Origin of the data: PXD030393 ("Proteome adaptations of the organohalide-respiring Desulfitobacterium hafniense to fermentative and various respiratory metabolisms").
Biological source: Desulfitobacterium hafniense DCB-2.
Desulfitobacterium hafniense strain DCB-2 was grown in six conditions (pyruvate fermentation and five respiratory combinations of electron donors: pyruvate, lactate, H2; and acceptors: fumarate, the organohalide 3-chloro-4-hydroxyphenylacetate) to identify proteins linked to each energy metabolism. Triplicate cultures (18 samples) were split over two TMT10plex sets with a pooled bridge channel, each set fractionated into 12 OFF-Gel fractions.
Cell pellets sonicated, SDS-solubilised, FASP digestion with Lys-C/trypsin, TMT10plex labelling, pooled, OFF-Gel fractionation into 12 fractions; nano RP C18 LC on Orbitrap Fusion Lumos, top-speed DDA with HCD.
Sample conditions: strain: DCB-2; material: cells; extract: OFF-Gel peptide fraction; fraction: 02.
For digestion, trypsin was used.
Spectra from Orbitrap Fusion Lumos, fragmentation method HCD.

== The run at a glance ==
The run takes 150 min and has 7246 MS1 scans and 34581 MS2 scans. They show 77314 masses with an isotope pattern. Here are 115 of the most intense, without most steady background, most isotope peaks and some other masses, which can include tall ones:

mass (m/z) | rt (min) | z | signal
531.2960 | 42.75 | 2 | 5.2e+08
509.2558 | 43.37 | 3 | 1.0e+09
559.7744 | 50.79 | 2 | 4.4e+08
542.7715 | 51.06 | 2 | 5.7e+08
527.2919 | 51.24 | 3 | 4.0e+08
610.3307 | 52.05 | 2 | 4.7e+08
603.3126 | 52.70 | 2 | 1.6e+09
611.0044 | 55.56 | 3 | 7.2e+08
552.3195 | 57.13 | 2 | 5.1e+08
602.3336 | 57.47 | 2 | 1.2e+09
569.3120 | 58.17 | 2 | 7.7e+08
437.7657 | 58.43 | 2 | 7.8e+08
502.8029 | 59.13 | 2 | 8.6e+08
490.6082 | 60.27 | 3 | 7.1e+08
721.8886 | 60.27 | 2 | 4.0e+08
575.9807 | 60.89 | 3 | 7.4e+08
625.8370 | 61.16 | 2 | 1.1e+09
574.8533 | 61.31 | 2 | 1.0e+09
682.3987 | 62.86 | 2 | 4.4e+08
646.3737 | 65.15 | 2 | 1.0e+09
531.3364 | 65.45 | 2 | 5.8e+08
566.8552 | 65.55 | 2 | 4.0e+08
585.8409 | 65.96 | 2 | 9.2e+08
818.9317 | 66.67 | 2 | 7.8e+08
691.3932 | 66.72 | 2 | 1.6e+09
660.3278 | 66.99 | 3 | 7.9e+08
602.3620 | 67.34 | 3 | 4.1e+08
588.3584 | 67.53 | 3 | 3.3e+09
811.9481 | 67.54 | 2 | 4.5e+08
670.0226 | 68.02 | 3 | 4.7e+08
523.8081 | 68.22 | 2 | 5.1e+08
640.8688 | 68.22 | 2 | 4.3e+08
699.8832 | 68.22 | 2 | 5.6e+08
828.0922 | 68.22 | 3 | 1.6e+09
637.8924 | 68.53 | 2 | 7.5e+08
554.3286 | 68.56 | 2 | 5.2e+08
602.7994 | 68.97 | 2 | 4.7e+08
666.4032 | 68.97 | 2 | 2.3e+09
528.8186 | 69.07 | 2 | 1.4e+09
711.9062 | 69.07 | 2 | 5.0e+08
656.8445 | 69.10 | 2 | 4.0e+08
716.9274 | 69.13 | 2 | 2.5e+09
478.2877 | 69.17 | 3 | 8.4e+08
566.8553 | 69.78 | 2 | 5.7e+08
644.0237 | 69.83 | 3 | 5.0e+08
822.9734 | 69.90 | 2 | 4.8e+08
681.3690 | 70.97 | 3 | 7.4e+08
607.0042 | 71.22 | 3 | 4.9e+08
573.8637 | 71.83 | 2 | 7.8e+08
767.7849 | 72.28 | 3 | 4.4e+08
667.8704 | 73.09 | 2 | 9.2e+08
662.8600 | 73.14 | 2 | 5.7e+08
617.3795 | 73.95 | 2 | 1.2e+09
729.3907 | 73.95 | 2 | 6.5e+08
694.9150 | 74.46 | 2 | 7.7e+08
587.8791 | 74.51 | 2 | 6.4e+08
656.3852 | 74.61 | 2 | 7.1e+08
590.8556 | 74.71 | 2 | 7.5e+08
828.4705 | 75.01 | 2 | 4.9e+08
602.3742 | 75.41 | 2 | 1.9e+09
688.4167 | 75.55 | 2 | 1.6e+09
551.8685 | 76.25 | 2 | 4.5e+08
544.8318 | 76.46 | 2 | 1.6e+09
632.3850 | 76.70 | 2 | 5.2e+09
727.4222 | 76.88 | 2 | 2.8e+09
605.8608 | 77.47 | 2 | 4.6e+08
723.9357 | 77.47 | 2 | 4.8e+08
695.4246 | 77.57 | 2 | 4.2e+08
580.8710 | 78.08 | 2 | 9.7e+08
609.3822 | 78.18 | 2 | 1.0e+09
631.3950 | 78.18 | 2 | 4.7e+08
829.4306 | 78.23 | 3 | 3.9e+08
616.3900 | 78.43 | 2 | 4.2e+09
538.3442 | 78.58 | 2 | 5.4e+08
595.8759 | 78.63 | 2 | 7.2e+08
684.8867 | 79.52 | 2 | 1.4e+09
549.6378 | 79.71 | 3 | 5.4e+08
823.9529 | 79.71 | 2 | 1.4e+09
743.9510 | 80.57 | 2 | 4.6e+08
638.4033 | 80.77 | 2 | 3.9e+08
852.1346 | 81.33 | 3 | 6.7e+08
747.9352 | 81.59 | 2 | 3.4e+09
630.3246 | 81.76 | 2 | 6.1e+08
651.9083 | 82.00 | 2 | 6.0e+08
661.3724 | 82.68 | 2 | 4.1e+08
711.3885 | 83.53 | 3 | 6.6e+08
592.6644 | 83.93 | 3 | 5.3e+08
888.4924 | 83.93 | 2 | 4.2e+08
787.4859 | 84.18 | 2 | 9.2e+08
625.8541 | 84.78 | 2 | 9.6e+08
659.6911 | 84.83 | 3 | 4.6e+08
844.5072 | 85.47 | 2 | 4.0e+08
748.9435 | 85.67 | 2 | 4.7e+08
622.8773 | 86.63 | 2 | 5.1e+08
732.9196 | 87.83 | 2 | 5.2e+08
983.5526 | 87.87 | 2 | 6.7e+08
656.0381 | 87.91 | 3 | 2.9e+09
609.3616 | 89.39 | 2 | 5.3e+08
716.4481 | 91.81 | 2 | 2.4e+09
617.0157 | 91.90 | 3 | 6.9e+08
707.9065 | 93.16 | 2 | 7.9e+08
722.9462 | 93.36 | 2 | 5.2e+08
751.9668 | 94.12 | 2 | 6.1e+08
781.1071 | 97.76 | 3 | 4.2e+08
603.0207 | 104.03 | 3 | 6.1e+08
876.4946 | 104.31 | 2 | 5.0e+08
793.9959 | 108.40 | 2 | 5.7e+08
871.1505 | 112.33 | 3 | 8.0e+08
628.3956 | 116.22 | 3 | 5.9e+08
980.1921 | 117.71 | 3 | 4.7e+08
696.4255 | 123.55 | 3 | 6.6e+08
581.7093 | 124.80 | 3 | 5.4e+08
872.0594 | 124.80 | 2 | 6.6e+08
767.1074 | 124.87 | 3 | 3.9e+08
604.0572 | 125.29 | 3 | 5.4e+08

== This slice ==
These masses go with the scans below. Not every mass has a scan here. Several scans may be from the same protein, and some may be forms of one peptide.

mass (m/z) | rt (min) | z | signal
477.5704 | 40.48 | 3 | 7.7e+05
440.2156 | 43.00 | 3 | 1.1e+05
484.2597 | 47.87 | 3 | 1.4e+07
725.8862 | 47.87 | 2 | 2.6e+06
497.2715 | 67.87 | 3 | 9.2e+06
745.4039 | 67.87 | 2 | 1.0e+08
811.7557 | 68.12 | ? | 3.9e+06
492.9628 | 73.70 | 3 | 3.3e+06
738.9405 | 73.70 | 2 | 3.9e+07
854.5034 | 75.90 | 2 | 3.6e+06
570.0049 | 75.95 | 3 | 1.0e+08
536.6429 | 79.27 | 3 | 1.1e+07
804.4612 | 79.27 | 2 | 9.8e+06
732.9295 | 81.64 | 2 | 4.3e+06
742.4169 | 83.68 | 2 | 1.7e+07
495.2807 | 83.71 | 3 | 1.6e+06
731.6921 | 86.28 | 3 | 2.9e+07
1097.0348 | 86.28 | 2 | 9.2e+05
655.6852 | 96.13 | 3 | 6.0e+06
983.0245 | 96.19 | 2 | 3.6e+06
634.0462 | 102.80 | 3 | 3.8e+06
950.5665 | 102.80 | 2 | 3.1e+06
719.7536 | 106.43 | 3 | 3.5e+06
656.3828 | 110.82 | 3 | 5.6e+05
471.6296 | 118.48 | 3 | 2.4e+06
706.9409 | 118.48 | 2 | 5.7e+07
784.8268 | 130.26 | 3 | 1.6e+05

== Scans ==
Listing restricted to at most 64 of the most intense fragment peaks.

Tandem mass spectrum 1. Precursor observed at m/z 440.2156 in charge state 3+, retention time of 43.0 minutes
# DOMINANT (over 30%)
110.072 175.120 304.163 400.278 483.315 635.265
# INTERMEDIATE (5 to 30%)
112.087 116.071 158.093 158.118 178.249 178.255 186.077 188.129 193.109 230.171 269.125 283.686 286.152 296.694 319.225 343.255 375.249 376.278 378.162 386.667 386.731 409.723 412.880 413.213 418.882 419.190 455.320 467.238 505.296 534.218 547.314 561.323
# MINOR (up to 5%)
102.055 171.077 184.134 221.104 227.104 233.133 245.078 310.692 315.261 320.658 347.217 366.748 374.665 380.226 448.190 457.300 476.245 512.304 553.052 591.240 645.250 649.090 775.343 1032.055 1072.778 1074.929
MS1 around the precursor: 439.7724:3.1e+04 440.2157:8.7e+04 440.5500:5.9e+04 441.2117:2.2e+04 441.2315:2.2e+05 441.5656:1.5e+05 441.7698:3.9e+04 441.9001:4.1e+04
Call: (tmt)-LGM(ox)HTDDER
Certainty: firm, 99%
Alternatives: none
Peak labels: {"175.12": "y1", "304.16": "y2", "419.19": "y3", "534.22": "y4", "635.27": "y5", "386.67": "y6^2+", "343.26": "b1", "400.28": "b2", "547.31": "b3", "158.09": "y1-NH3", "286.15": "y2-H2O", "483.32": "b3-CH4SO", "315.26": "a1", "418.88": "p-CH4SO^3+", "245.08": "internal DE", "102.06": "imm. E", "110.07": "imm. H", "112.09": "imm. R-NH3", "230.17": "tag ion"}

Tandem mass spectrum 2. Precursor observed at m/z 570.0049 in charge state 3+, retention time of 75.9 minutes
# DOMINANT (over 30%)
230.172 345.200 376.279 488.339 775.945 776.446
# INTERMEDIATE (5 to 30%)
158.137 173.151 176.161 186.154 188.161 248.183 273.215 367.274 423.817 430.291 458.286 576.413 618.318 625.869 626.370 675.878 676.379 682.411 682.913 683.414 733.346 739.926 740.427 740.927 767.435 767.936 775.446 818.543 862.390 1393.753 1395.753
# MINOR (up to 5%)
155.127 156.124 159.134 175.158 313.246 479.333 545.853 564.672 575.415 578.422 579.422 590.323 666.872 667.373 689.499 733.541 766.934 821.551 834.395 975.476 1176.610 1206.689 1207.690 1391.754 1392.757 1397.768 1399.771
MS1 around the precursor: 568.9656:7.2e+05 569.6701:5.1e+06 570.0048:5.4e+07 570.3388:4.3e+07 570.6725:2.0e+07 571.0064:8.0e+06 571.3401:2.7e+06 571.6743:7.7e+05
Call: (tmt)-DLC(cam)DELK(tmt)K(tmt)
Certainty: firm, 99%
Alternatives: none
Peak labels: {"376.28": "y1", "733.54": "y2", "367.27": "y2^2+", "423.82": "y3^2+", "488.34": "y4^2+", "545.85": "y5^2+", "625.87": "y6^2+", "682.41": "y7^2+", "345.20": "b1", "458.29": "b2", "618.32": "b3", "733.35": "b4", "862.39": "b5", "975.48": "b6", "666.87": "b7^2+", "479.33": "y4-H2O^2+", "430.29": "a2", "590.32": "a3", "834.40": "a5", "230.17": "tag ion", "626.37": "y6^2+ M+1", "667.37": "b7^2+ M+1", "682.91": "y7^2+ M+1", "683.41": "y7^2+ M+2"}

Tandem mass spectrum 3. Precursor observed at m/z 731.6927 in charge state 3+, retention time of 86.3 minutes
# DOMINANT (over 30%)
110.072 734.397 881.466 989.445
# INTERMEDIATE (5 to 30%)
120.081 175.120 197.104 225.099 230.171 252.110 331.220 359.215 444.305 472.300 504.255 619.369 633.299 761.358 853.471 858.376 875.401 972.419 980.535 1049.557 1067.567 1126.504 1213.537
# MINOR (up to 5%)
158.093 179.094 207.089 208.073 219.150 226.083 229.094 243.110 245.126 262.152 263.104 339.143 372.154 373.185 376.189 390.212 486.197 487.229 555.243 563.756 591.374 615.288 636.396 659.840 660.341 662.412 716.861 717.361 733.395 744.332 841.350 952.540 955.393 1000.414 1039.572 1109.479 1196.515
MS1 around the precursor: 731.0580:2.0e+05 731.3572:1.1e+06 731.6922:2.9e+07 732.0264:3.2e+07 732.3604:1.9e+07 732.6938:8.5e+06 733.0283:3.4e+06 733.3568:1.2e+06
Call: (tmt)-EIFDFVSHNNQENQSR
Certainty: firm, 99%
Alternatives: none
Peak labels: {"175.12": "y1", "262.15": "y2", "390.21": "y3", "504.26": "y4", "633.30": "y5", "761.36": "y6", "875.40": "y7", "989.45": "y8", "1126.50": "y9", "563.76": "y9^2+", "1213.54": "y10", "359.22": "b1", "472.30": "b2", "619.37": "b3", "734.40": "b4", "881.47": "b5", "980.54": "b6", "1067.57": "b7", "659.84": "b9^2+", "716.86": "b10^2+", "158.09": "y1-NH3", "245.13": "y2-NH3", "373.19": "y3-NH3", "487.23": "y4-NH3", "615.29": "y5-H2O", "744.33": "y6-NH3", "858.38": "y7-NH3", "972.42": "y8-NH3", "1109.48": "y9-NH3", "555.24": "y9-NH3^2+", "1196.52": "y10-NH3", "1049.56": "b7-H2O", "331.22": "a1", "444.31": "a2", "591.37": "a3", "853.47": "a5", "952.54": "a6", "1039.57": "a7", "197.10": "internal SH-CO", "207.09": "internal SH-H2O", "225.10": "internal SH", "229.09": "internal NN", "243.11": "internal NQ", "252.11": "internal HN", "263.10": "internal FD", "339.14": "internal SHN", "372.15": "internal NQE", "376.19": "internal IFD", "486.20": "internal NNQE", "110.07": "imm. H", "120.08": "imm. F", "230.17": "tag ion", "660.34": "b9^2+ M+1", "717.36": "b10^2+ M+1"}

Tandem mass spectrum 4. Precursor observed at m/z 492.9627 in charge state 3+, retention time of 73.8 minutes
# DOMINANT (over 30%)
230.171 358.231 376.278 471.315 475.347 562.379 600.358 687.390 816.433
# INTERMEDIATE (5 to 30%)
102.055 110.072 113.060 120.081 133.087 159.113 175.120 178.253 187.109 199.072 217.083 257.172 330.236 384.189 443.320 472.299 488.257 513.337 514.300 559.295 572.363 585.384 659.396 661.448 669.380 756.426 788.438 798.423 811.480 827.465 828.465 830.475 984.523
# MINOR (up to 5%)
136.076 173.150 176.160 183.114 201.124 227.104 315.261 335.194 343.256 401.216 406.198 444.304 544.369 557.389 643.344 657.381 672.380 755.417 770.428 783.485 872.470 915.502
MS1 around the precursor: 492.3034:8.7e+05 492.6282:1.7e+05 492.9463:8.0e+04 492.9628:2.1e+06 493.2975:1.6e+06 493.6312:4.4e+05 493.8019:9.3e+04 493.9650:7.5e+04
Call: (tmt)-QLESEVSVK(tmt)
Certainty: firm, 99%
Alternatives: none
Peak labels: {"376.28": "y1", "475.35": "y2", "562.38": "y3", "661.45": "y4", "358.23": "b1", "471.32": "b2", "600.36": "b3", "687.39": "b4", "816.43": "b5", "915.50": "b6", "544.37": "y3-H2O", "669.38": "b4-H2O", "798.42": "b5-H2O", "984.52": "b7-H2O", "330.24": "a1", "443.32": "a2", "572.36": "a3", "659.40": "a4", "788.44": "a5", "159.11": "internal VS-CO", "187.11": "internal VS", "199.07": "internal ES-H2O", "217.08": "internal ES", "102.06": "imm. E", "230.17": "tag ion"}

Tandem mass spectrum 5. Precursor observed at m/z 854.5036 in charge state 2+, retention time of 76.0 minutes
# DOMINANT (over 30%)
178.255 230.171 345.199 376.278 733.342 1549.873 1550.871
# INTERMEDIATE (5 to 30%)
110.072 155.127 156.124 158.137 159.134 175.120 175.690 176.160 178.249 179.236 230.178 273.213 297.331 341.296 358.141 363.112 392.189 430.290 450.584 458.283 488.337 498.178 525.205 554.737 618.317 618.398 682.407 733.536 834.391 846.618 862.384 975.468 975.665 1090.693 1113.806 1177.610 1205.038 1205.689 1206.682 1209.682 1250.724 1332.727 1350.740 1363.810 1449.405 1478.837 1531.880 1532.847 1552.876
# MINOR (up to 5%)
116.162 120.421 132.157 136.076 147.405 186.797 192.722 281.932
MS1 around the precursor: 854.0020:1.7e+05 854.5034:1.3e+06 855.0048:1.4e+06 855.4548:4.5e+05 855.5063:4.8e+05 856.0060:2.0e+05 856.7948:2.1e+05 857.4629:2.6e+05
The same neutral mass as scan 2, at another charge and at about the same time. Recurring here: that scan's b3, b4, b5, b6, y1, y2, y4^2+ and y7^2+.
Call: (tmt)-DLC(cam)DELK(tmt)K(tmt)
Certainty: firm, 99%
Alternatives: none
Peak labels: {"376.28": "y1", "733.54": "y2", "846.62": "y3", "975.67": "y4", "488.34": "y4^2+", "1090.69": "y5", "1250.72": "y6", "1363.81": "y7", "682.41": "y7^2+", "345.20": "b1", "458.28": "b2", "618.32": "b3", "733.34": "b4", "862.38": "b5", "975.47": "b6", "1332.73": "b7", "430.29": "a2", "834.39": "a5", "230.17": "tag ion"}

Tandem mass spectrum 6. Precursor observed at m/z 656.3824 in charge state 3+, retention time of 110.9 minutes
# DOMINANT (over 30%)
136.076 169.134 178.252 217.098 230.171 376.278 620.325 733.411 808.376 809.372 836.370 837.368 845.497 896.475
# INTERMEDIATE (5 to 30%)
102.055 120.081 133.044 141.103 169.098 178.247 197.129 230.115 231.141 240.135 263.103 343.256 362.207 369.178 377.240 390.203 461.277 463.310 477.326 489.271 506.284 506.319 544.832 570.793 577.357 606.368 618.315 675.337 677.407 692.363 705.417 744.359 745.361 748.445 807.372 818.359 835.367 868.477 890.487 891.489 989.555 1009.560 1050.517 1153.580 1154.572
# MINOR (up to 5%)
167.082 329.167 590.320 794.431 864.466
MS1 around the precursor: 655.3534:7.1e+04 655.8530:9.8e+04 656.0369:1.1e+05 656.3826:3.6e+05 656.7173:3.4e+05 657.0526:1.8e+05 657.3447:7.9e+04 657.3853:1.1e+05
Call: (tmt)-FENLYLLPAAQ(deam)TK(tmt)
Certainty: firm, 99%
Alternatives: none
Peak labels: {"376.28": "y1", "477.33": "y2", "606.37": "y3", "677.41": "y4", "748.45": "y5", "845.50": "y6", "377.24": "b1", "506.28": "b2", "620.33": "b3", "733.41": "b4", "896.48": "b5", "1009.56": "b6", "705.42": "a4", "868.48": "a5", "240.14": "internal PAA", "369.18": "internal PAAQ(deam)", "102.06": "imm. E", "120.08": "imm. F", "136.08": "imm. Y", "230.17": "tag ion"}

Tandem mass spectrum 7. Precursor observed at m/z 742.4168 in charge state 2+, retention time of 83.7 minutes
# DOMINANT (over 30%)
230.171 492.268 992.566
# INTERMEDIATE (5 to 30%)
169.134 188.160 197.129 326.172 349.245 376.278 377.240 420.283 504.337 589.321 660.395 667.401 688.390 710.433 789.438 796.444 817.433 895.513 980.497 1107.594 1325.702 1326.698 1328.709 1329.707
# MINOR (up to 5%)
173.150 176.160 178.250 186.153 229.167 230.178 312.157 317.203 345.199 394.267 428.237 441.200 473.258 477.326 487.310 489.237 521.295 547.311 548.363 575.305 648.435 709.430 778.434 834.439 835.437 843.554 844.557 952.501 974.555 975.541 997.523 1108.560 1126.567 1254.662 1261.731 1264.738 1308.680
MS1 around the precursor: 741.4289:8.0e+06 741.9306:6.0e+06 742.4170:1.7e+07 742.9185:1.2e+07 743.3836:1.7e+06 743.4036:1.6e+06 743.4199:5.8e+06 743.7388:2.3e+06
Call: (tmt)-FDPVEYQK(tmt)
Certainty: firm, 99%
Alternatives: none
Peak labels: {"376.28": "y1", "504.34": "y2", "667.40": "y3", "796.44": "y4", "895.51": "y5", "992.57": "y6", "1107.59": "y7", "377.24": "b1", "492.27": "b2", "589.32": "b3", "688.39": "b4", "817.43": "b5", "980.50": "b6", "1108.56": "b7", "487.31": "y2-NH3", "778.43": "y4-H2O", "974.56": "y6-H2O", "975.54": "y6-NH3", "349.25": "a1", "660.40": "a4", "789.44": "a5", "952.50": "a6", "169.13": "internal PV-CO", "197.13": "internal PV", "312.16": "internal DPV", "326.17": "internal PVE", "441.20": "internal DPVE", "489.24": "internal PVEY", "230.17": "tag ion"}

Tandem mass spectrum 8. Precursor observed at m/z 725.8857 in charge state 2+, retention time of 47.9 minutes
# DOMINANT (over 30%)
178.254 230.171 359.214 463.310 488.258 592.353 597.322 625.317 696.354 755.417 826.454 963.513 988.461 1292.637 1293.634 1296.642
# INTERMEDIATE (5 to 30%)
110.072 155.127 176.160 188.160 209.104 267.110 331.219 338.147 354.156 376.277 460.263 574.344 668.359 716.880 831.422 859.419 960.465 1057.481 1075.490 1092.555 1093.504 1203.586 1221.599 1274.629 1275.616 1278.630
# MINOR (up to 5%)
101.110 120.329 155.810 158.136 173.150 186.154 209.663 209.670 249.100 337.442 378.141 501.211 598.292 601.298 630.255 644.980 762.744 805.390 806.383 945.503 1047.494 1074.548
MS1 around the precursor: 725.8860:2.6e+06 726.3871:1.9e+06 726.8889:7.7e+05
Call: (tmt)-EEHAYESK(tmt)
Certainty: firm, 99%
Alternatives: none
Peak labels: {"376.28": "y1", "463.31": "y2", "592.35": "y3", "755.42": "y4", "826.45": "y5", "963.51": "y6", "1092.56": "y7", "359.21": "b1", "488.26": "b2", "625.32": "b3", "696.35": "b4", "859.42": "b5", "988.46": "b6", "1075.49": "b7", "574.34": "y3-H2O", "945.50": "y6-H2O", "1074.55": "y7-H2O", "1057.48": "b7-H2O", "331.22": "a1", "460.26": "a2", "597.32": "a3", "668.36": "a4", "831.42": "a5", "960.47": "a6", "1047.49": "a7", "716.88": "p-H2O^2+", "209.10": "internal HA", "249.10": "internal EH-H2O", "267.11": "internal EH", "338.15": "internal EHA", "501.21": "internal EHAY", "110.07": "imm. H", "230.17": "tag ion"}

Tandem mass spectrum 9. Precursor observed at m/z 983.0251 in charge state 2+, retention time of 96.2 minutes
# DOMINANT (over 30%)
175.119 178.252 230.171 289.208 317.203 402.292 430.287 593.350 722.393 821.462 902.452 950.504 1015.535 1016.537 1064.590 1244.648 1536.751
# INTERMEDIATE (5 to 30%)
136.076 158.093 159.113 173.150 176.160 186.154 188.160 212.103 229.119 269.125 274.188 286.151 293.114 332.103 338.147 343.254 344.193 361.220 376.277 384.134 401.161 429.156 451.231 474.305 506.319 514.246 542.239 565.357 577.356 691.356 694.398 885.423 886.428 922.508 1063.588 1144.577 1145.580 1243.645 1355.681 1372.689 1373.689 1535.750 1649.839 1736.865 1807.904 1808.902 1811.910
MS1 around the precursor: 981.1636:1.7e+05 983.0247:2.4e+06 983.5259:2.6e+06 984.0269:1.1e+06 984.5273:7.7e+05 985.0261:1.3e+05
Call: (tmt)-SIYEVELPNGC(cam)ISVR
Certainty: firm, 99%
Alternatives: none
Peak labels: {"175.12": "y1", "274.19": "y2", "361.22": "y3", "474.31": "y4", "691.36": "y6", "902.45": "y8", "1015.54": "y9", "1144.58": "y10", "1243.65": "y11", "1372.69": "y12", "1535.75": "y13", "317.20": "b1", "430.29": "b2", "593.35": "b3", "722.39": "b4", "821.46": "b5", "950.50": "b6", "1063.59": "b7", "158.09": "y1-NH3", "344.19": "y3-NH3", "885.42": "y8-NH3", "289.21": "a1", "402.29": "a2", "565.36": "a3", "694.40": "a4", "922.51": "a6", "212.10": "internal PN", "229.12": "internal EV", "269.13": "internal PNG", "293.11": "internal YE", "332.10": "internal NGC(cam)", "429.16": "internal PNGC(cam)", "542.24": "internal PNGC(cam)I", "136.08": "imm. Y", "230.17": "tag ion", "1016.54": "y9 M+1", "1145.58": "y10 M+1"}

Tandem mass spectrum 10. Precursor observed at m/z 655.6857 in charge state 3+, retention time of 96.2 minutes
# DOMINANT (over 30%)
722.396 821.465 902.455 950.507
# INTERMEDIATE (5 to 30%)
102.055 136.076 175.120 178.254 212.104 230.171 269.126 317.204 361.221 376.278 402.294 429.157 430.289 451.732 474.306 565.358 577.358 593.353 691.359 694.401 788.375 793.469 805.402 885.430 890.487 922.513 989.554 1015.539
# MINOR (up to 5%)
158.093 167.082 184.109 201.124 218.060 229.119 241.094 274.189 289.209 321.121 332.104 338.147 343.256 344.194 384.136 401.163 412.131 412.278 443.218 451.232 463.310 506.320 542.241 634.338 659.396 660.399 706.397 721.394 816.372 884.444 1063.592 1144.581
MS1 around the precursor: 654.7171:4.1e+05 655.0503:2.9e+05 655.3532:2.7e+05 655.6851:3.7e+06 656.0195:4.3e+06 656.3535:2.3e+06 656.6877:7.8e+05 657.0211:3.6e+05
Same neutral mass as scan 9, in a different charge state and at about the same time. The peaks in common include that scan's y1, y2, y3, y4, y6, y8, y9 and y10.
Call: (tmt)-SIYEVELPNGC(cam)ISVR
Certainty: firm, 99%
Alternatives: none
Peak labels: {"175.12": "y1", "274.19": "y2", "361.22": "y3", "474.31": "y4", "634.34": "y5", "691.36": "y6", "805.40": "y7", "902.46": "y8", "451.73": "y8^2+", "1015.54": "y9", "1144.58": "y10", "317.20": "b1", "430.29": "b2", "593.35": "b3", "722.40": "b4", "821.47": "b5", "950.51": "b6", "1063.59": "b7", "158.09": "y1-NH3", "344.19": "y3-NH3", "788.38": "y7-NH3", "884.44": "y8-H2O", "885.43": "y8-NH3", "443.22": "y8-NH3^2+", "412.28": "b2-H2O", "289.21": "a1", "402.29": "a2", "565.36": "a3", "694.40": "a4", "793.47": "a5", "922.51": "a6", "184.11": "internal PN-CO", "201.12": "internal IS", "212.10": "internal PN", "218.06": "internal GC(cam)", "229.12": "internal EV", "269.13": "internal PNG", "332.10": "internal NGC(cam)", "429.16": "internal PNGC(cam)", "542.24": "internal PNGC(cam)I", "102.06": "imm. E", "136.08": "imm. Y", "230.17": "tag ion"}

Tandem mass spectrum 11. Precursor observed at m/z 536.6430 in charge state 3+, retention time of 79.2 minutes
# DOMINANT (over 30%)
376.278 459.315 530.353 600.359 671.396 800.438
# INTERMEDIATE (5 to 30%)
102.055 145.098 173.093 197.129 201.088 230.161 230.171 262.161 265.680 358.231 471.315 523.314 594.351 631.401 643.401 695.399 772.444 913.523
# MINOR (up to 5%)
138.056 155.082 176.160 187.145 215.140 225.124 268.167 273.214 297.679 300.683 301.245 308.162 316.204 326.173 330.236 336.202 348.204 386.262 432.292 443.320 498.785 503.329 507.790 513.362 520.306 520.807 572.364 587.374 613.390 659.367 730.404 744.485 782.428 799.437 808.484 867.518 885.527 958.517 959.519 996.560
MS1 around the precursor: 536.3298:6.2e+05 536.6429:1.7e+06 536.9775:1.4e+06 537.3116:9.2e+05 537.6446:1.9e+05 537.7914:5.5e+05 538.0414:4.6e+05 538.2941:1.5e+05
Call: (tmt)-QLEAEITAM(ox)K(tmt)
Certainty: firm, 99%
Alternatives: none
Peak labels: {"376.28": "y1", "523.31": "y2", "262.16": "y2^2+", "594.35": "y3", "297.68": "y3^2+", "695.40": "y4", "348.20": "y4^2+", "808.48": "y5", "358.23": "b1", "471.32": "b2", "600.36": "b3", "671.40": "b4", "800.44": "b5", "913.52": "b6", "459.32": "y2-CH4SO", "230.16": "y2-CH4SO^2+", "530.35": "y3-CH4SO", "265.68": "y3-CH4SO^2+", "631.40": "y4-CH4SO", "316.20": "y4-CH4SO^2+", "744.49": "y5-CH4SO", "782.43": "b5-H2O", "996.56": "b7-H2O", "330.24": "a1", "443.32": "a2", "572.36": "a3", "643.40": "a4", "772.44": "a5", "885.53": "a6", "145.10": "internal TA-CO", "155.08": "internal TA-H2O", "173.09": "internal TA", "187.15": "internal IT-CO", "197.13": "internal IT-H2O", "201.09": "internal EA", "215.14": "internal IT", "102.06": "imm. E", "230.17": "tag ion"}

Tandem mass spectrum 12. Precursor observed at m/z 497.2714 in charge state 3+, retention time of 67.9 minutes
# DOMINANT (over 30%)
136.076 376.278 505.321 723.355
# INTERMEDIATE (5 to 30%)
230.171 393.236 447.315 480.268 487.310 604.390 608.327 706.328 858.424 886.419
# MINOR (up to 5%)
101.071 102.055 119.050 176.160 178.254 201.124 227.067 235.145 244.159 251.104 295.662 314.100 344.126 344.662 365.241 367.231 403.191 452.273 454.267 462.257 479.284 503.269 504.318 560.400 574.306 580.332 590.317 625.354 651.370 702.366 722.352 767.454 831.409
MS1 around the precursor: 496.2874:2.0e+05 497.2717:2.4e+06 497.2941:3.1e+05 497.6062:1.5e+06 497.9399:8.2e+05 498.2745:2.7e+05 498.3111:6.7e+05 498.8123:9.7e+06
Call: (tmt)-YSQDYVEK(tmt)
Certainty: firm, 99%
Alternatives: none
Peak labels: {"376.28": "y1", "505.32": "y2", "604.39": "y3", "767.45": "y4", "393.24": "b1", "480.27": "b2", "608.33": "b3", "723.36": "b4", "886.42": "b5", "487.31": "y2-H2O", "244.16": "y2-H2O^2+", "462.26": "b2-H2O", "590.32": "b3-H2O", "706.33": "b4-NH3", "365.24": "a1", "452.27": "a2", "580.33": "a3", "858.42": "a5", "101.07": "imm. Q", "102.06": "imm. E", "136.08": "imm. Y", "230.17": "tag ion"}

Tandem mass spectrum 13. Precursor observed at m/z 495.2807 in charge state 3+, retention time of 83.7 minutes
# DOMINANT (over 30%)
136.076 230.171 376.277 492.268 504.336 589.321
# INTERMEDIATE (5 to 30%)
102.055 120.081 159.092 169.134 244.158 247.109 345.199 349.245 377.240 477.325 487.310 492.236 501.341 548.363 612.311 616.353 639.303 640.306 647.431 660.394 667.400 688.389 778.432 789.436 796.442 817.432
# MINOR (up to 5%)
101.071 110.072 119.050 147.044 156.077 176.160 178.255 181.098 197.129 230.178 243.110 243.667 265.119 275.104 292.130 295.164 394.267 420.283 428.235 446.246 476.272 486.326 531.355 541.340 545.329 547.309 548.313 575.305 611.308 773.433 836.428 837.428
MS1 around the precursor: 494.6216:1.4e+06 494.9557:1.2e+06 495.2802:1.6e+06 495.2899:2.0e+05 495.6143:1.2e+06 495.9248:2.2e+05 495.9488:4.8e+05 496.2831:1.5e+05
Same neutral mass as scan 7, at another charge and at about the same time. The peaks in common include scan 7's b2, b3, b4, b5, y1, y2, y3 and y4.
Call: (tmt)-FDPVEYQK(tmt)
Certainty: firm, 99%
Alternatives: none
Peak labels: {"376.28": "y1", "504.34": "y2", "667.40": "y3", "796.44": "y4", "377.24": "b1", "492.27": "b2", "589.32": "b3", "688.39": "b4", "817.43": "b5", "486.33": "y2-H2O", "487.31": "y2-NH3", "244.16": "y2-NH3^2+", "778.43": "y4-H2O", "349.25": "a1", "660.39": "a4", "789.44": "a5", "169.13": "internal PV-CO", "197.13": "internal PV", "292.13": "internal YQ", "101.07": "imm. Q", "102.06": "imm. E", "120.08": "imm. F", "136.08": "imm. Y", "230.17": "tag ion"}

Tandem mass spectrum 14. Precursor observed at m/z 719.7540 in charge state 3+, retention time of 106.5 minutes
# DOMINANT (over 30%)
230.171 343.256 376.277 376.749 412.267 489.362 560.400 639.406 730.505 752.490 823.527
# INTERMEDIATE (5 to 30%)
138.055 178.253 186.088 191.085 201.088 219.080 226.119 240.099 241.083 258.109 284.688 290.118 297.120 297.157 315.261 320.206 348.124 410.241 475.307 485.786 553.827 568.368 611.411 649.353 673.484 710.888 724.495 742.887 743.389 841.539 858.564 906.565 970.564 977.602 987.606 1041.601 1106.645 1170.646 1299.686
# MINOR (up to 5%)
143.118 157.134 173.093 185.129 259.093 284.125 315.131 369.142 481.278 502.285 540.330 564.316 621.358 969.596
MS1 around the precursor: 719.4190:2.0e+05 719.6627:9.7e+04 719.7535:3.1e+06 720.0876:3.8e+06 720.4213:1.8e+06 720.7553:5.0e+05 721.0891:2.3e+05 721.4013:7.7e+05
Call: (tmt)-IPQALAM(ox)AEEQGIAIK(tmt)
Certainty: firm, 99%
Alternatives: none
Peak labels: {"376.28": "y1", "489.36": "y2", "560.40": "y3", "673.48": "y4", "730.51": "y5", "858.56": "y6", "987.61": "y7", "343.26": "b1", "568.37": "b3", "639.41": "b4", "752.49": "b5", "823.53": "b6", "970.56": "b7", "1041.60": "b8", "1170.65": "b9", "1299.69": "b10", "841.54": "y6-NH3", "969.60": "y7-H2O", "906.57": "b7-CH4SO", "977.60": "b8-CH4SO", "1106.65": "b9-CH4SO", "315.26": "a1", "611.41": "a4", "724.50": "a5", "157.13": "internal AL-CO", "173.09": "internal AE-CO", "185.13": "internal AL", "186.09": "internal QG", "191.09": "internal AM(ox)-CO", "201.09": "internal AE", "219.08": "internal AM(ox)", "226.12": "internal PQ", "240.10": "internal EQ-H2O", "241.08": "internal EE-H2O", "258.11": "internal EQ", "259.09": "internal EE", "290.12": "internal AM(ox)A", "297.12": "internal EQG-H2O", "297.16": "internal PQA", "315.13": "internal EQG", "348.12": "internal M(ox)AE", "410.24": "internal PQAL", "481.28": "internal PQALA", "230.17": "tag ion"}

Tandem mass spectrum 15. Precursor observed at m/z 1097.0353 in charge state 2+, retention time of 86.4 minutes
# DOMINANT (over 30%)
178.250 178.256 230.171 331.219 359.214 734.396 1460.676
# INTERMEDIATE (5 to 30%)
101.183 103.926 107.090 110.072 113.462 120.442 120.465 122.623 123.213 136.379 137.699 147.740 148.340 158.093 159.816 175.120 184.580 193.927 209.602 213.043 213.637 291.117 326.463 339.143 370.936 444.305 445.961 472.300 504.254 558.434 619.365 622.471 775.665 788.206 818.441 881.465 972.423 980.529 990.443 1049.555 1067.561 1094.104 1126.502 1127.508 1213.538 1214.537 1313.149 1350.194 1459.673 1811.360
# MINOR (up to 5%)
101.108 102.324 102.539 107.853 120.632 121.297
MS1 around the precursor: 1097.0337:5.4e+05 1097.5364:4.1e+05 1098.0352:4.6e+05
The same neutral mass as scan 3, in a different charge state and at about the same time. Shared peaks include that scan's b4, b5, b6, b7, y1, y4, y9 and y10.
Call: (tmt)-EIFDFVSHNNQENQSR
Certainty: firm, 99%
Alternatives: none
Peak labels: {"175.12": "y1", "504.25": "y4", "1126.50": "y9", "1213.54": "y10", "1459.67": "y12", "359.21": "b1", "472.30": "b2", "619.37": "b3", "734.40": "b4", "881.47": "b5", "980.53": "b6", "1067.56": "b7", "158.09": "y1-NH3", "972.42": "y8-NH3", "1049.56": "b7-H2O", "331.22": "a1", "444.31": "a2", "339.14": "internal SHN", "110.07": "imm. H", "230.17": "tag ion", "1214.54": "y10 M+1"}

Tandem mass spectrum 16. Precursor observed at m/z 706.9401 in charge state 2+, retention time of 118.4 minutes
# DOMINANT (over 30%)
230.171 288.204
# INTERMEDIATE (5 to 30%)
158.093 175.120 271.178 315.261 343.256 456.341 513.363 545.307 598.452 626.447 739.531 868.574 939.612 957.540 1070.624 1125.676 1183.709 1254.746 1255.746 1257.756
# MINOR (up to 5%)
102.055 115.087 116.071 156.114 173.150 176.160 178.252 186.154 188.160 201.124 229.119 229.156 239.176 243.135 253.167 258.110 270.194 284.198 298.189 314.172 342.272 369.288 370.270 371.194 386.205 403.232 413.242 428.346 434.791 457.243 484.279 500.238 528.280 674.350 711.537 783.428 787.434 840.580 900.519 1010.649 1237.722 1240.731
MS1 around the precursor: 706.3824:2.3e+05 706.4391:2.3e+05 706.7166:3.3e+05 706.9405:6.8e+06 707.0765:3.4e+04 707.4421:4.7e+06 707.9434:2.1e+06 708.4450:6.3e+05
Call: (tmt)-IIGLLEAADLR
Certainty: firm, 99%
Alternatives: none
Peak labels: {"175.12": "y1", "288.20": "y2", "403.23": "y3", "545.31": "y5", "674.35": "y6", "787.43": "y7", "900.52": "y8", "957.54": "y9", "1070.62": "y10", "343.26": "b1", "456.34": "b2", "513.36": "b3", "626.45": "b4", "739.53": "b5", "868.57": "b6", "939.61": "b7", "1010.65": "b8", "1125.68": "b9", "158.09": "y1-NH3", "270.19": "y2-H2O", "271.18": "y2-NH3", "386.21": "y3-NH3", "457.24": "y4-NH3", "528.28": "y5-NH3", "315.26": "a1", "428.35": "a2", "598.45": "a4", "711.54": "a5", "840.58": "a6", "201.12": "internal DL-CO", "229.12": "internal DL", "243.14": "internal LE", "258.11": "internal AAD", "284.20": "internal IGL", "314.17": "internal LEA", "371.19": "internal AADL", "413.24": "internal GLLE", "102.06": "imm. E", "230.17": "tag ion"}

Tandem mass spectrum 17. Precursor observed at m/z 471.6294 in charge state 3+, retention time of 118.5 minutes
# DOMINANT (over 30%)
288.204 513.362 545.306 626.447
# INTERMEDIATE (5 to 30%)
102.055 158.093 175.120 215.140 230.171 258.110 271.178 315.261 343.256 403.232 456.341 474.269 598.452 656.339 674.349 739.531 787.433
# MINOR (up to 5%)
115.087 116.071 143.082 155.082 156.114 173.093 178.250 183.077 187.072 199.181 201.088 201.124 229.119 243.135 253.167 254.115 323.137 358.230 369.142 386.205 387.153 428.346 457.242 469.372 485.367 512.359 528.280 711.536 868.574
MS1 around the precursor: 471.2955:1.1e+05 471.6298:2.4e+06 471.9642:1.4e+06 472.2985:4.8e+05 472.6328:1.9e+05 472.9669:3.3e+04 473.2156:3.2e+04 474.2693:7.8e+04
Same neutral mass as scan 16, in a different charge state and at about the same time. The peaks in common include scan 16's b5, b6, y1, y2, y3, y5, y6 and y7.
Call: (tmt)-IIGLLEAADLR
Certainty: firm, 99%
Alternatives: none
Peak labels: {"175.12": "y1", "288.20": "y2", "403.23": "y3", "474.27": "y4", "545.31": "y5", "674.35": "y6", "787.43": "y7", "343.26": "b1", "456.34": "b2", "513.36": "b3", "626.45": "b4", "739.53": "b5", "868.57": "b6", "158.09": "y1-NH3", "271.18": "y2-NH3", "386.21": "y3-NH3", "457.24": "y4-NH3", "528.28": "y5-NH3", "656.34": "y6-H2O", "315.26": "a1", "428.35": "a2", "485.37": "a3", "598.45": "a4", "711.54": "a5", "115.09": "internal AA-CO", "143.08": "internal AA", "173.09": "internal EA-CO", "183.08": "internal EA-H2O", "187.07": "internal AD", "201.09": "internal EA", "201.12": "internal DL-CO", "215.14": "internal LE-CO", "229.12": "internal DL", "243.14": "internal LE", "258.11": "internal AAD", "387.15": "internal EAAD", "102.06": "imm. E", "230.17": "tag ion"}

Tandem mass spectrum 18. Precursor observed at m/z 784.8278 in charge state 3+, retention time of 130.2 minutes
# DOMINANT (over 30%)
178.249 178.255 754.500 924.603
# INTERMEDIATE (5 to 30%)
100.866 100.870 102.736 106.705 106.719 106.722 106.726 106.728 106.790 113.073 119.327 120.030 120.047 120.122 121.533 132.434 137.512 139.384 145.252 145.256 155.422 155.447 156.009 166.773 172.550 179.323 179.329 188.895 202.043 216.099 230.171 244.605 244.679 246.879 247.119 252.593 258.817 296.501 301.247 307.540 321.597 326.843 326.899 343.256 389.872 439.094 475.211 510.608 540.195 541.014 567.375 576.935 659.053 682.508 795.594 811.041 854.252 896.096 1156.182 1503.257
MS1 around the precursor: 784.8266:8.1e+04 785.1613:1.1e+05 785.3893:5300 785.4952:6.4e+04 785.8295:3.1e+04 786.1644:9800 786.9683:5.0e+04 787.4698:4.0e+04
Call: (tmt)-LLILLK(tmt)PEEILGGISQSA
Certainty: fair, 75%
Alternatives: none
Peak labels: {"343.26": "b1", "682.51": "b4", "795.59": "b5", "576.94": "b6^2+", "754.50": "b9^2+", "811.04": "b10^2+", "896.10": "b12^2+", "924.60": "b13^2+", "230.17": "tag ion"}

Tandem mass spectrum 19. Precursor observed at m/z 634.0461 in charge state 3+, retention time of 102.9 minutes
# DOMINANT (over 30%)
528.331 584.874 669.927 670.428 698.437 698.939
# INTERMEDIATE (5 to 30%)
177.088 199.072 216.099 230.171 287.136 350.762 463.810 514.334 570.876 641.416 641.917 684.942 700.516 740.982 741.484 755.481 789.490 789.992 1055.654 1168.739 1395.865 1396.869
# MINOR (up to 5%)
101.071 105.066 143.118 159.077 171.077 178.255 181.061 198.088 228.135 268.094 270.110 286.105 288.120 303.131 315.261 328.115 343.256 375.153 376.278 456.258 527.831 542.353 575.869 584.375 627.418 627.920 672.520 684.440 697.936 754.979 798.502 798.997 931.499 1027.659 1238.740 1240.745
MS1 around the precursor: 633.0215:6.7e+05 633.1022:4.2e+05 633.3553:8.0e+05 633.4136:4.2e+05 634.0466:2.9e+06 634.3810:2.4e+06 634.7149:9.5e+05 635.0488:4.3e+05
Call: (tmt)-LK(tmt)PEEILGGISQSA
Certainty: firm, 99%
Alternatives: none
Peak labels: {"177.09": "y2", "343.26": "b1", "700.52": "b2", "350.76": "b2^2+", "463.81": "b4^2+", "1055.65": "b5", "528.33": "b5^2+", "1168.74": "b6", "584.87": "b6^2+", "641.42": "b7^2+", "669.93": "b8^2+", "1395.87": "b9", "698.44": "b9^2+", "754.98": "b10^2+", "798.50": "b11^2+", "159.08": "y2-H2O", "287.14": "y3-H2O", "288.12": "y3-NH3", "375.15": "y4-NH3", "575.87": "b6-H2O^2+", "789.49": "b11-H2O^2+", "315.26": "a1", "672.52": "a2", "1027.66": "a5", "198.09": "internal SQ-H2O", "216.10": "internal SQ", "228.14": "internal LGG", "303.13": "internal SQS", "101.07": "imm. Q", "230.17": "tag ion", "641.92": "b7^2+ M+1", "670.43": "b8^2+ M+1", "698.94": "b9^2+ M+1", "755.48": "b10^2+ M+1", "789.99": "b11-H2O^2+ M+1", "799.00": "b11^2+ M+1", "1396.87": "b9 M+1"}

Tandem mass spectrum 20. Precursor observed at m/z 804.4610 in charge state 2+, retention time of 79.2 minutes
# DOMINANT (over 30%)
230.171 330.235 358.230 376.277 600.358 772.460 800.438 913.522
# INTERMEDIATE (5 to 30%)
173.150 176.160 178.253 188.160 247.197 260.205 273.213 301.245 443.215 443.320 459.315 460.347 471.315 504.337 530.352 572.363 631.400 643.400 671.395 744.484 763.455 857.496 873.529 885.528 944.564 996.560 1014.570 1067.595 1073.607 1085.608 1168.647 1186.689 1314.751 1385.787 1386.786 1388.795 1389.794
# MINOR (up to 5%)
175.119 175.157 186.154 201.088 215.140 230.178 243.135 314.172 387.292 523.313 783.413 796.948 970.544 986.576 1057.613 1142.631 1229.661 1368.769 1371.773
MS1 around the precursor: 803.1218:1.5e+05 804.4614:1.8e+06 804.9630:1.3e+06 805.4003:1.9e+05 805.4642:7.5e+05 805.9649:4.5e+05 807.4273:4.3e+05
The same neutral mass as scan 11, in a different charge state and at about the same time. The peaks in common include scan 11's b1, b2, b3, b4, b5, b6, y1 and y2.
Call: (tmt)-QLEAEITAM(ox)K(tmt)
Certainty: firm, 99%
Alternatives: none
Peak labels: {"376.28": "y1", "523.31": "y2", "358.23": "b1", "471.32": "b2", "600.36": "b3", "671.40": "b4", "800.44": "b5", "913.52": "b6", "1014.57": "b7", "1085.61": "b8", "459.32": "y2-CH4SO", "530.35": "y3-CH4SO", "631.40": "y4-CH4SO", "744.48": "y5-CH4SO", "873.53": "y6-CH4SO", "944.56": "y7-CH4SO", "1073.61": "y8-CH4SO", "1186.69": "y9-CH4SO", "783.41": "b5-NH3", "996.56": "b7-H2O", "1067.60": "b8-H2O", "1168.65": "b9-CH4SO", "330.24": "a1", "443.32": "a2", "572.36": "a3", "643.40": "a4", "885.53": "a6", "986.58": "a7", "1057.61": "a8", "772.46": "p-CH4SO^2+", "201.09": "internal EA", "215.14": "internal IT", "243.14": "internal LE", "314.17": "internal LEA", "443.22": "internal LEAE", "230.17": "tag ion"}

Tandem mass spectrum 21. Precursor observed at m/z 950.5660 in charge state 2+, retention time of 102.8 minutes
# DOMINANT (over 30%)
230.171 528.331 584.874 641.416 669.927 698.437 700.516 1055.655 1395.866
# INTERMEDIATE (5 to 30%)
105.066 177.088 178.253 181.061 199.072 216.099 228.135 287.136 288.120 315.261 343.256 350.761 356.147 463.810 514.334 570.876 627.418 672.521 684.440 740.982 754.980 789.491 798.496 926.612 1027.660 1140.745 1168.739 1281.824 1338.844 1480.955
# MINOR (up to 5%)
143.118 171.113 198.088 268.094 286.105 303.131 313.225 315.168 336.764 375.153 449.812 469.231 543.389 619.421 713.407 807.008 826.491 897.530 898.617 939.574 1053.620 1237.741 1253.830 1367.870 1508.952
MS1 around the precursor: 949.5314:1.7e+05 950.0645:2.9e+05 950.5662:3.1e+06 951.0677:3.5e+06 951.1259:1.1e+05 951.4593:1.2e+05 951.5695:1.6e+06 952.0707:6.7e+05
The same neutral mass as scan 19, in a different charge state and at about the same time. Recurring here: scan 19's b6, b7^2+, b8^2+, b9, b9^2+, b10^2+, b11^2+ and y2.
Call: (tmt)-LK(tmt)PEEILGGISQSA
Certainty: firm, 99%
Alternatives: none
Peak labels: {"177.09": "y2", "343.26": "b1", "700.52": "b2", "926.61": "b4", "1055.66": "b5", "1168.74": "b6", "1281.82": "b7", "641.42": "b7^2+", "1338.84": "b8", "669.93": "b8^2+", "1395.87": "b9", "698.44": "b9^2+", "1508.95": "b10", "754.98": "b10^2+", "798.50": "b11^2+", "287.14": "y3-H2O", "288.12": "y3-NH3", "375.15": "y4-NH3", "789.49": "b11-H2O^2+", "897.53": "b13-NH3^2+", "315.26": "a1", "672.52": "a2", "898.62": "a4", "1027.66": "a5", "1140.75": "a6", "1253.83": "a7", "1367.87": "a9", "1480.96": "a10", "143.12": "internal LG-CO", "171.11": "internal LG", "198.09": "internal SQ-H2O", "216.10": "internal SQ", "228.14": "internal LGG", "303.13": "internal SQS", "315.17": "internal GGIS", "356.15": "internal PEE", "469.23": "internal PEEI", "713.41": "internal K(tmt)PEE", "230.17": "tag ion"}

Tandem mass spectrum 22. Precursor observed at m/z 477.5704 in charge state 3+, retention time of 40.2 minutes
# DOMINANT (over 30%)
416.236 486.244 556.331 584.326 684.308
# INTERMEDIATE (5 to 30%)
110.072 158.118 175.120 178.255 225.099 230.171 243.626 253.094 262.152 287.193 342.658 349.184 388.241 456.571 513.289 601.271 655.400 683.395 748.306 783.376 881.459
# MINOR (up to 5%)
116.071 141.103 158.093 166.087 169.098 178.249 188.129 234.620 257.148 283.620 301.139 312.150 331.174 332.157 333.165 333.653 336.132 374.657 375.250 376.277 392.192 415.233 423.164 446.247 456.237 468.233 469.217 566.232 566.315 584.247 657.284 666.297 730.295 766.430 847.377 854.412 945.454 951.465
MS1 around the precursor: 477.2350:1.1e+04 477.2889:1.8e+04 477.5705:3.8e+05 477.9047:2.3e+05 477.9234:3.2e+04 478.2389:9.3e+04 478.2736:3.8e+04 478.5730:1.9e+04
Call: (tmt)-GEPAVM(ox)DHSSR
Certainty: firm, 99%
Alternatives: none
Peak labels: {"175.12": "y1", "262.15": "y2", "349.18": "y3", "486.24": "y4", "243.63": "y4^2+", "601.27": "y5", "301.14": "y5^2+", "748.31": "y6", "374.66": "y6^2+", "847.38": "y7", "287.19": "b1", "416.24": "b2", "513.29": "b3", "584.33": "b4", "683.40": "b5", "945.45": "b7", "158.09": "y1-NH3", "331.17": "y3-H2O", "332.16": "y3-NH3", "468.23": "y4-H2O", "469.22": "y4-NH3", "234.62": "y4-H2O^2+", "584.25": "y5-NH3", "684.31": "y6-CH4SO", "730.30": "y6-H2O", "342.66": "y6-CH4SO^2+", "783.38": "y7-CH4SO", "854.41": "y8-CH4SO", "951.47": "y9-CH4SO", "566.32": "b4-H2O", "766.43": "b6-CH4SO", "881.46": "b7-CH4SO", "388.24": "a2", "556.33": "a4", "655.40": "a5", "456.24": "p-CH4SO^3+", "141.10": "internal PA-CO", "169.10": "internal PA", "225.10": "internal HS", "253.09": "internal DH", "110.07": "imm. H", "230.17": "tag ion", "456.57": "p-CH4SO^3+ M+1"}

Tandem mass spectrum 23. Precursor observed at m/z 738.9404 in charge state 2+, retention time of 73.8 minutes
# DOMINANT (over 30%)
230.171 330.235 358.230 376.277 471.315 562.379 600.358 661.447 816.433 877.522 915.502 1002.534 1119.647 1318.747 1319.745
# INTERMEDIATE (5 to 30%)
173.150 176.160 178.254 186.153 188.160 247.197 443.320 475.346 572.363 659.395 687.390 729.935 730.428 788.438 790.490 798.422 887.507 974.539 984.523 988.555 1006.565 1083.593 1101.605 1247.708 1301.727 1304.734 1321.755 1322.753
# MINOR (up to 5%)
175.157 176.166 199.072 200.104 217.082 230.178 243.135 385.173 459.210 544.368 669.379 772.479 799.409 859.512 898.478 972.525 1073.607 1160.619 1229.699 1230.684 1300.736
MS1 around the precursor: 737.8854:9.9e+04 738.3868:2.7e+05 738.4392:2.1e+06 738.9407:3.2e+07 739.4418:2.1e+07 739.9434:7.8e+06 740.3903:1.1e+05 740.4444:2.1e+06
The same neutral mass as scan 4, in a different charge state and at about the same time. Shared peaks include scan 4's b3, b4, b5, b6, y1, y2, y3 and y4.
Call: (tmt)-QLESEVSVK(tmt)
Certainty: firm, 99%
Alternatives: none
Peak labels: {"376.28": "y1", "475.35": "y2", "562.38": "y3", "661.45": "y4", "790.49": "y5", "877.52": "y6", "1006.57": "y7", "1119.65": "y8", "358.23": "b1", "471.32": "b2", "600.36": "b3", "687.39": "b4", "816.43": "b5", "915.50": "b6", "1002.53": "b7", "1101.61": "b8", "544.37": "y3-H2O", "772.48": "y5-H2O", "859.51": "y6-H2O", "988.56": "y7-H2O", "669.38": "b4-H2O", "798.42": "b5-H2O", "799.41": "b5-NH3", "898.48": "b6-NH3", "984.52": "b7-H2O", "1083.59": "b8-H2O", "330.24": "a1", "443.32": "a2", "572.36": "a3", "659.40": "a4", "788.44": "a5", "887.51": "a6", "974.54": "a7", "1073.61": "a8", "729.94": "p-H2O^2+", "730.43": "p-NH3^2+", "199.07": "internal ES-H2O", "217.08": "internal ES", "243.14": "internal LE", "459.21": "internal LESE", "230.17": "tag ion"}

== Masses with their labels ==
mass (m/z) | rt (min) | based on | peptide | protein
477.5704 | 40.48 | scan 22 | (tmt)-GEPAVM(ox)DHSSR | Septum site-determining protein MinD (B8FUT1)
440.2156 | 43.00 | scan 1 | (tmt)-LGM(ox)HTDDER | L-serine deaminase (B8FS64)
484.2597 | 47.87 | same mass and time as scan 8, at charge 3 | (tmt)-EEHAYESK(tmt) | Methyltransferase type 12 (B8FVR5)
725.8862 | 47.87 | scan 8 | (tmt)-EEHAYESK(tmt) | Methyltransferase type 12 (B8FVR5)
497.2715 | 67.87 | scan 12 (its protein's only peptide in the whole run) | (tmt)-YSQDYVEK(tmt) | pyridoxal kinase (B8FW67) (rests on one peptide)
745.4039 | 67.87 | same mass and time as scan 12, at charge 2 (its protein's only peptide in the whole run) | (tmt)-YSQDYVEK(tmt) | pyridoxal kinase (B8FW67) (rests on one peptide)
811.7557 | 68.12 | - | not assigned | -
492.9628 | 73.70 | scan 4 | (tmt)-QLESEVSVK(tmt) | Methyltransferase type 12 (B8FVR5)
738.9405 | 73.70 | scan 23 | (tmt)-QLESEVSVK(tmt) | Methyltransferase type 12 (B8FVR5)
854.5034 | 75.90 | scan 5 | (tmt)-DLC(cam)DELK(tmt)K(tmt) | Septum site-determining protein MinD (B8FUT1)
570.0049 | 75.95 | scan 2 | (tmt)-DLC(cam)DELK(tmt)K(tmt) | Septum site-determining protein MinD (B8FUT1)
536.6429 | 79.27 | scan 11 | (tmt)-QLEAEITAM(ox)K(tmt) | Methyltransferase type 12 (B8FVR5)
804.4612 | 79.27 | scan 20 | (tmt)-QLEAEITAM(ox)K(tmt) | Methyltransferase type 12 (B8FVR5)
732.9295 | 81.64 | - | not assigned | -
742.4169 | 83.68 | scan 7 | (tmt)-FDPVEYQK(tmt) | Methyltransferase type 12 (B8FVR5)
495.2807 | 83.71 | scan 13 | (tmt)-FDPVEYQK(tmt) | Methyltransferase type 12 (B8FVR5)
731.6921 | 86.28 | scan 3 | (tmt)-EIFDFVSHNNQENQSR | Methyltransferase type 12 (B8FVR5)
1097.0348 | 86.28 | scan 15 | (tmt)-EIFDFVSHNNQENQSR | Methyltransferase type 12 (B8FVR5)
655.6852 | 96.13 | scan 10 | (tmt)-SIYEVELPNGC(cam)ISVR | Methyltransferase type 12 (B8FVR5)
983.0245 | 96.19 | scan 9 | (tmt)-SIYEVELPNGC(cam)ISVR | Methyltransferase type 12 (B8FVR5)
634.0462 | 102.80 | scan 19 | (tmt)-LK(tmt)PEEILGGISQSA | CheW protein (B8FPD4)
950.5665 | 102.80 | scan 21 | (tmt)-LK(tmt)PEEILGGISQSA | CheW protein (B8FPD4)
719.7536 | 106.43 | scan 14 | (tmt)-IPQALAM(ox)AEEQGIAIK(tmt) | L-serine deaminase (B8FS64)
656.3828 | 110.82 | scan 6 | (tmt)-FENLYLLPAAQ(deam)TK(tmt) | Septum site-determining protein MinD (B8FUT1)
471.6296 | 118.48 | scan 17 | (tmt)-IIGLLEAADLR | Septum site-determining protein MinD (B8FUT1)
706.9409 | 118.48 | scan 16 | (tmt)-IIGLLEAADLR | Septum site-determining protein MinD (B8FUT1)
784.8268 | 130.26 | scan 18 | (tmt)-LLILLK(tmt)PEEILGGISQSA (uncertain) | CheW protein (B8FPD4), if the peptide is right

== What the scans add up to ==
- Scans 1 and 14: 2 peptides of L-serine deaminase (Dhaf_3836, B8FS64). These scans cover residues 69-93 of its 223 residues.
- Scans 2, 5, 6, 16, 17 and 22: 4 peptides of Septum site-determining protein MinD (Dhaf_4346, B8FUT1). These scans cover residues 80-92, 104-111, 155-165 and 215-225 of its 264 residues.
- Scans 3, 4, 7, 8, 9, 10, 11, 13, 15, 20 and 23: 6 peptides of Methyltransferase type 12 (Dhaf_4464, B8FVR5). These scans cover residues 252-259, 286-308, 373-388, 461-469 and 510-519 of its 543 residues.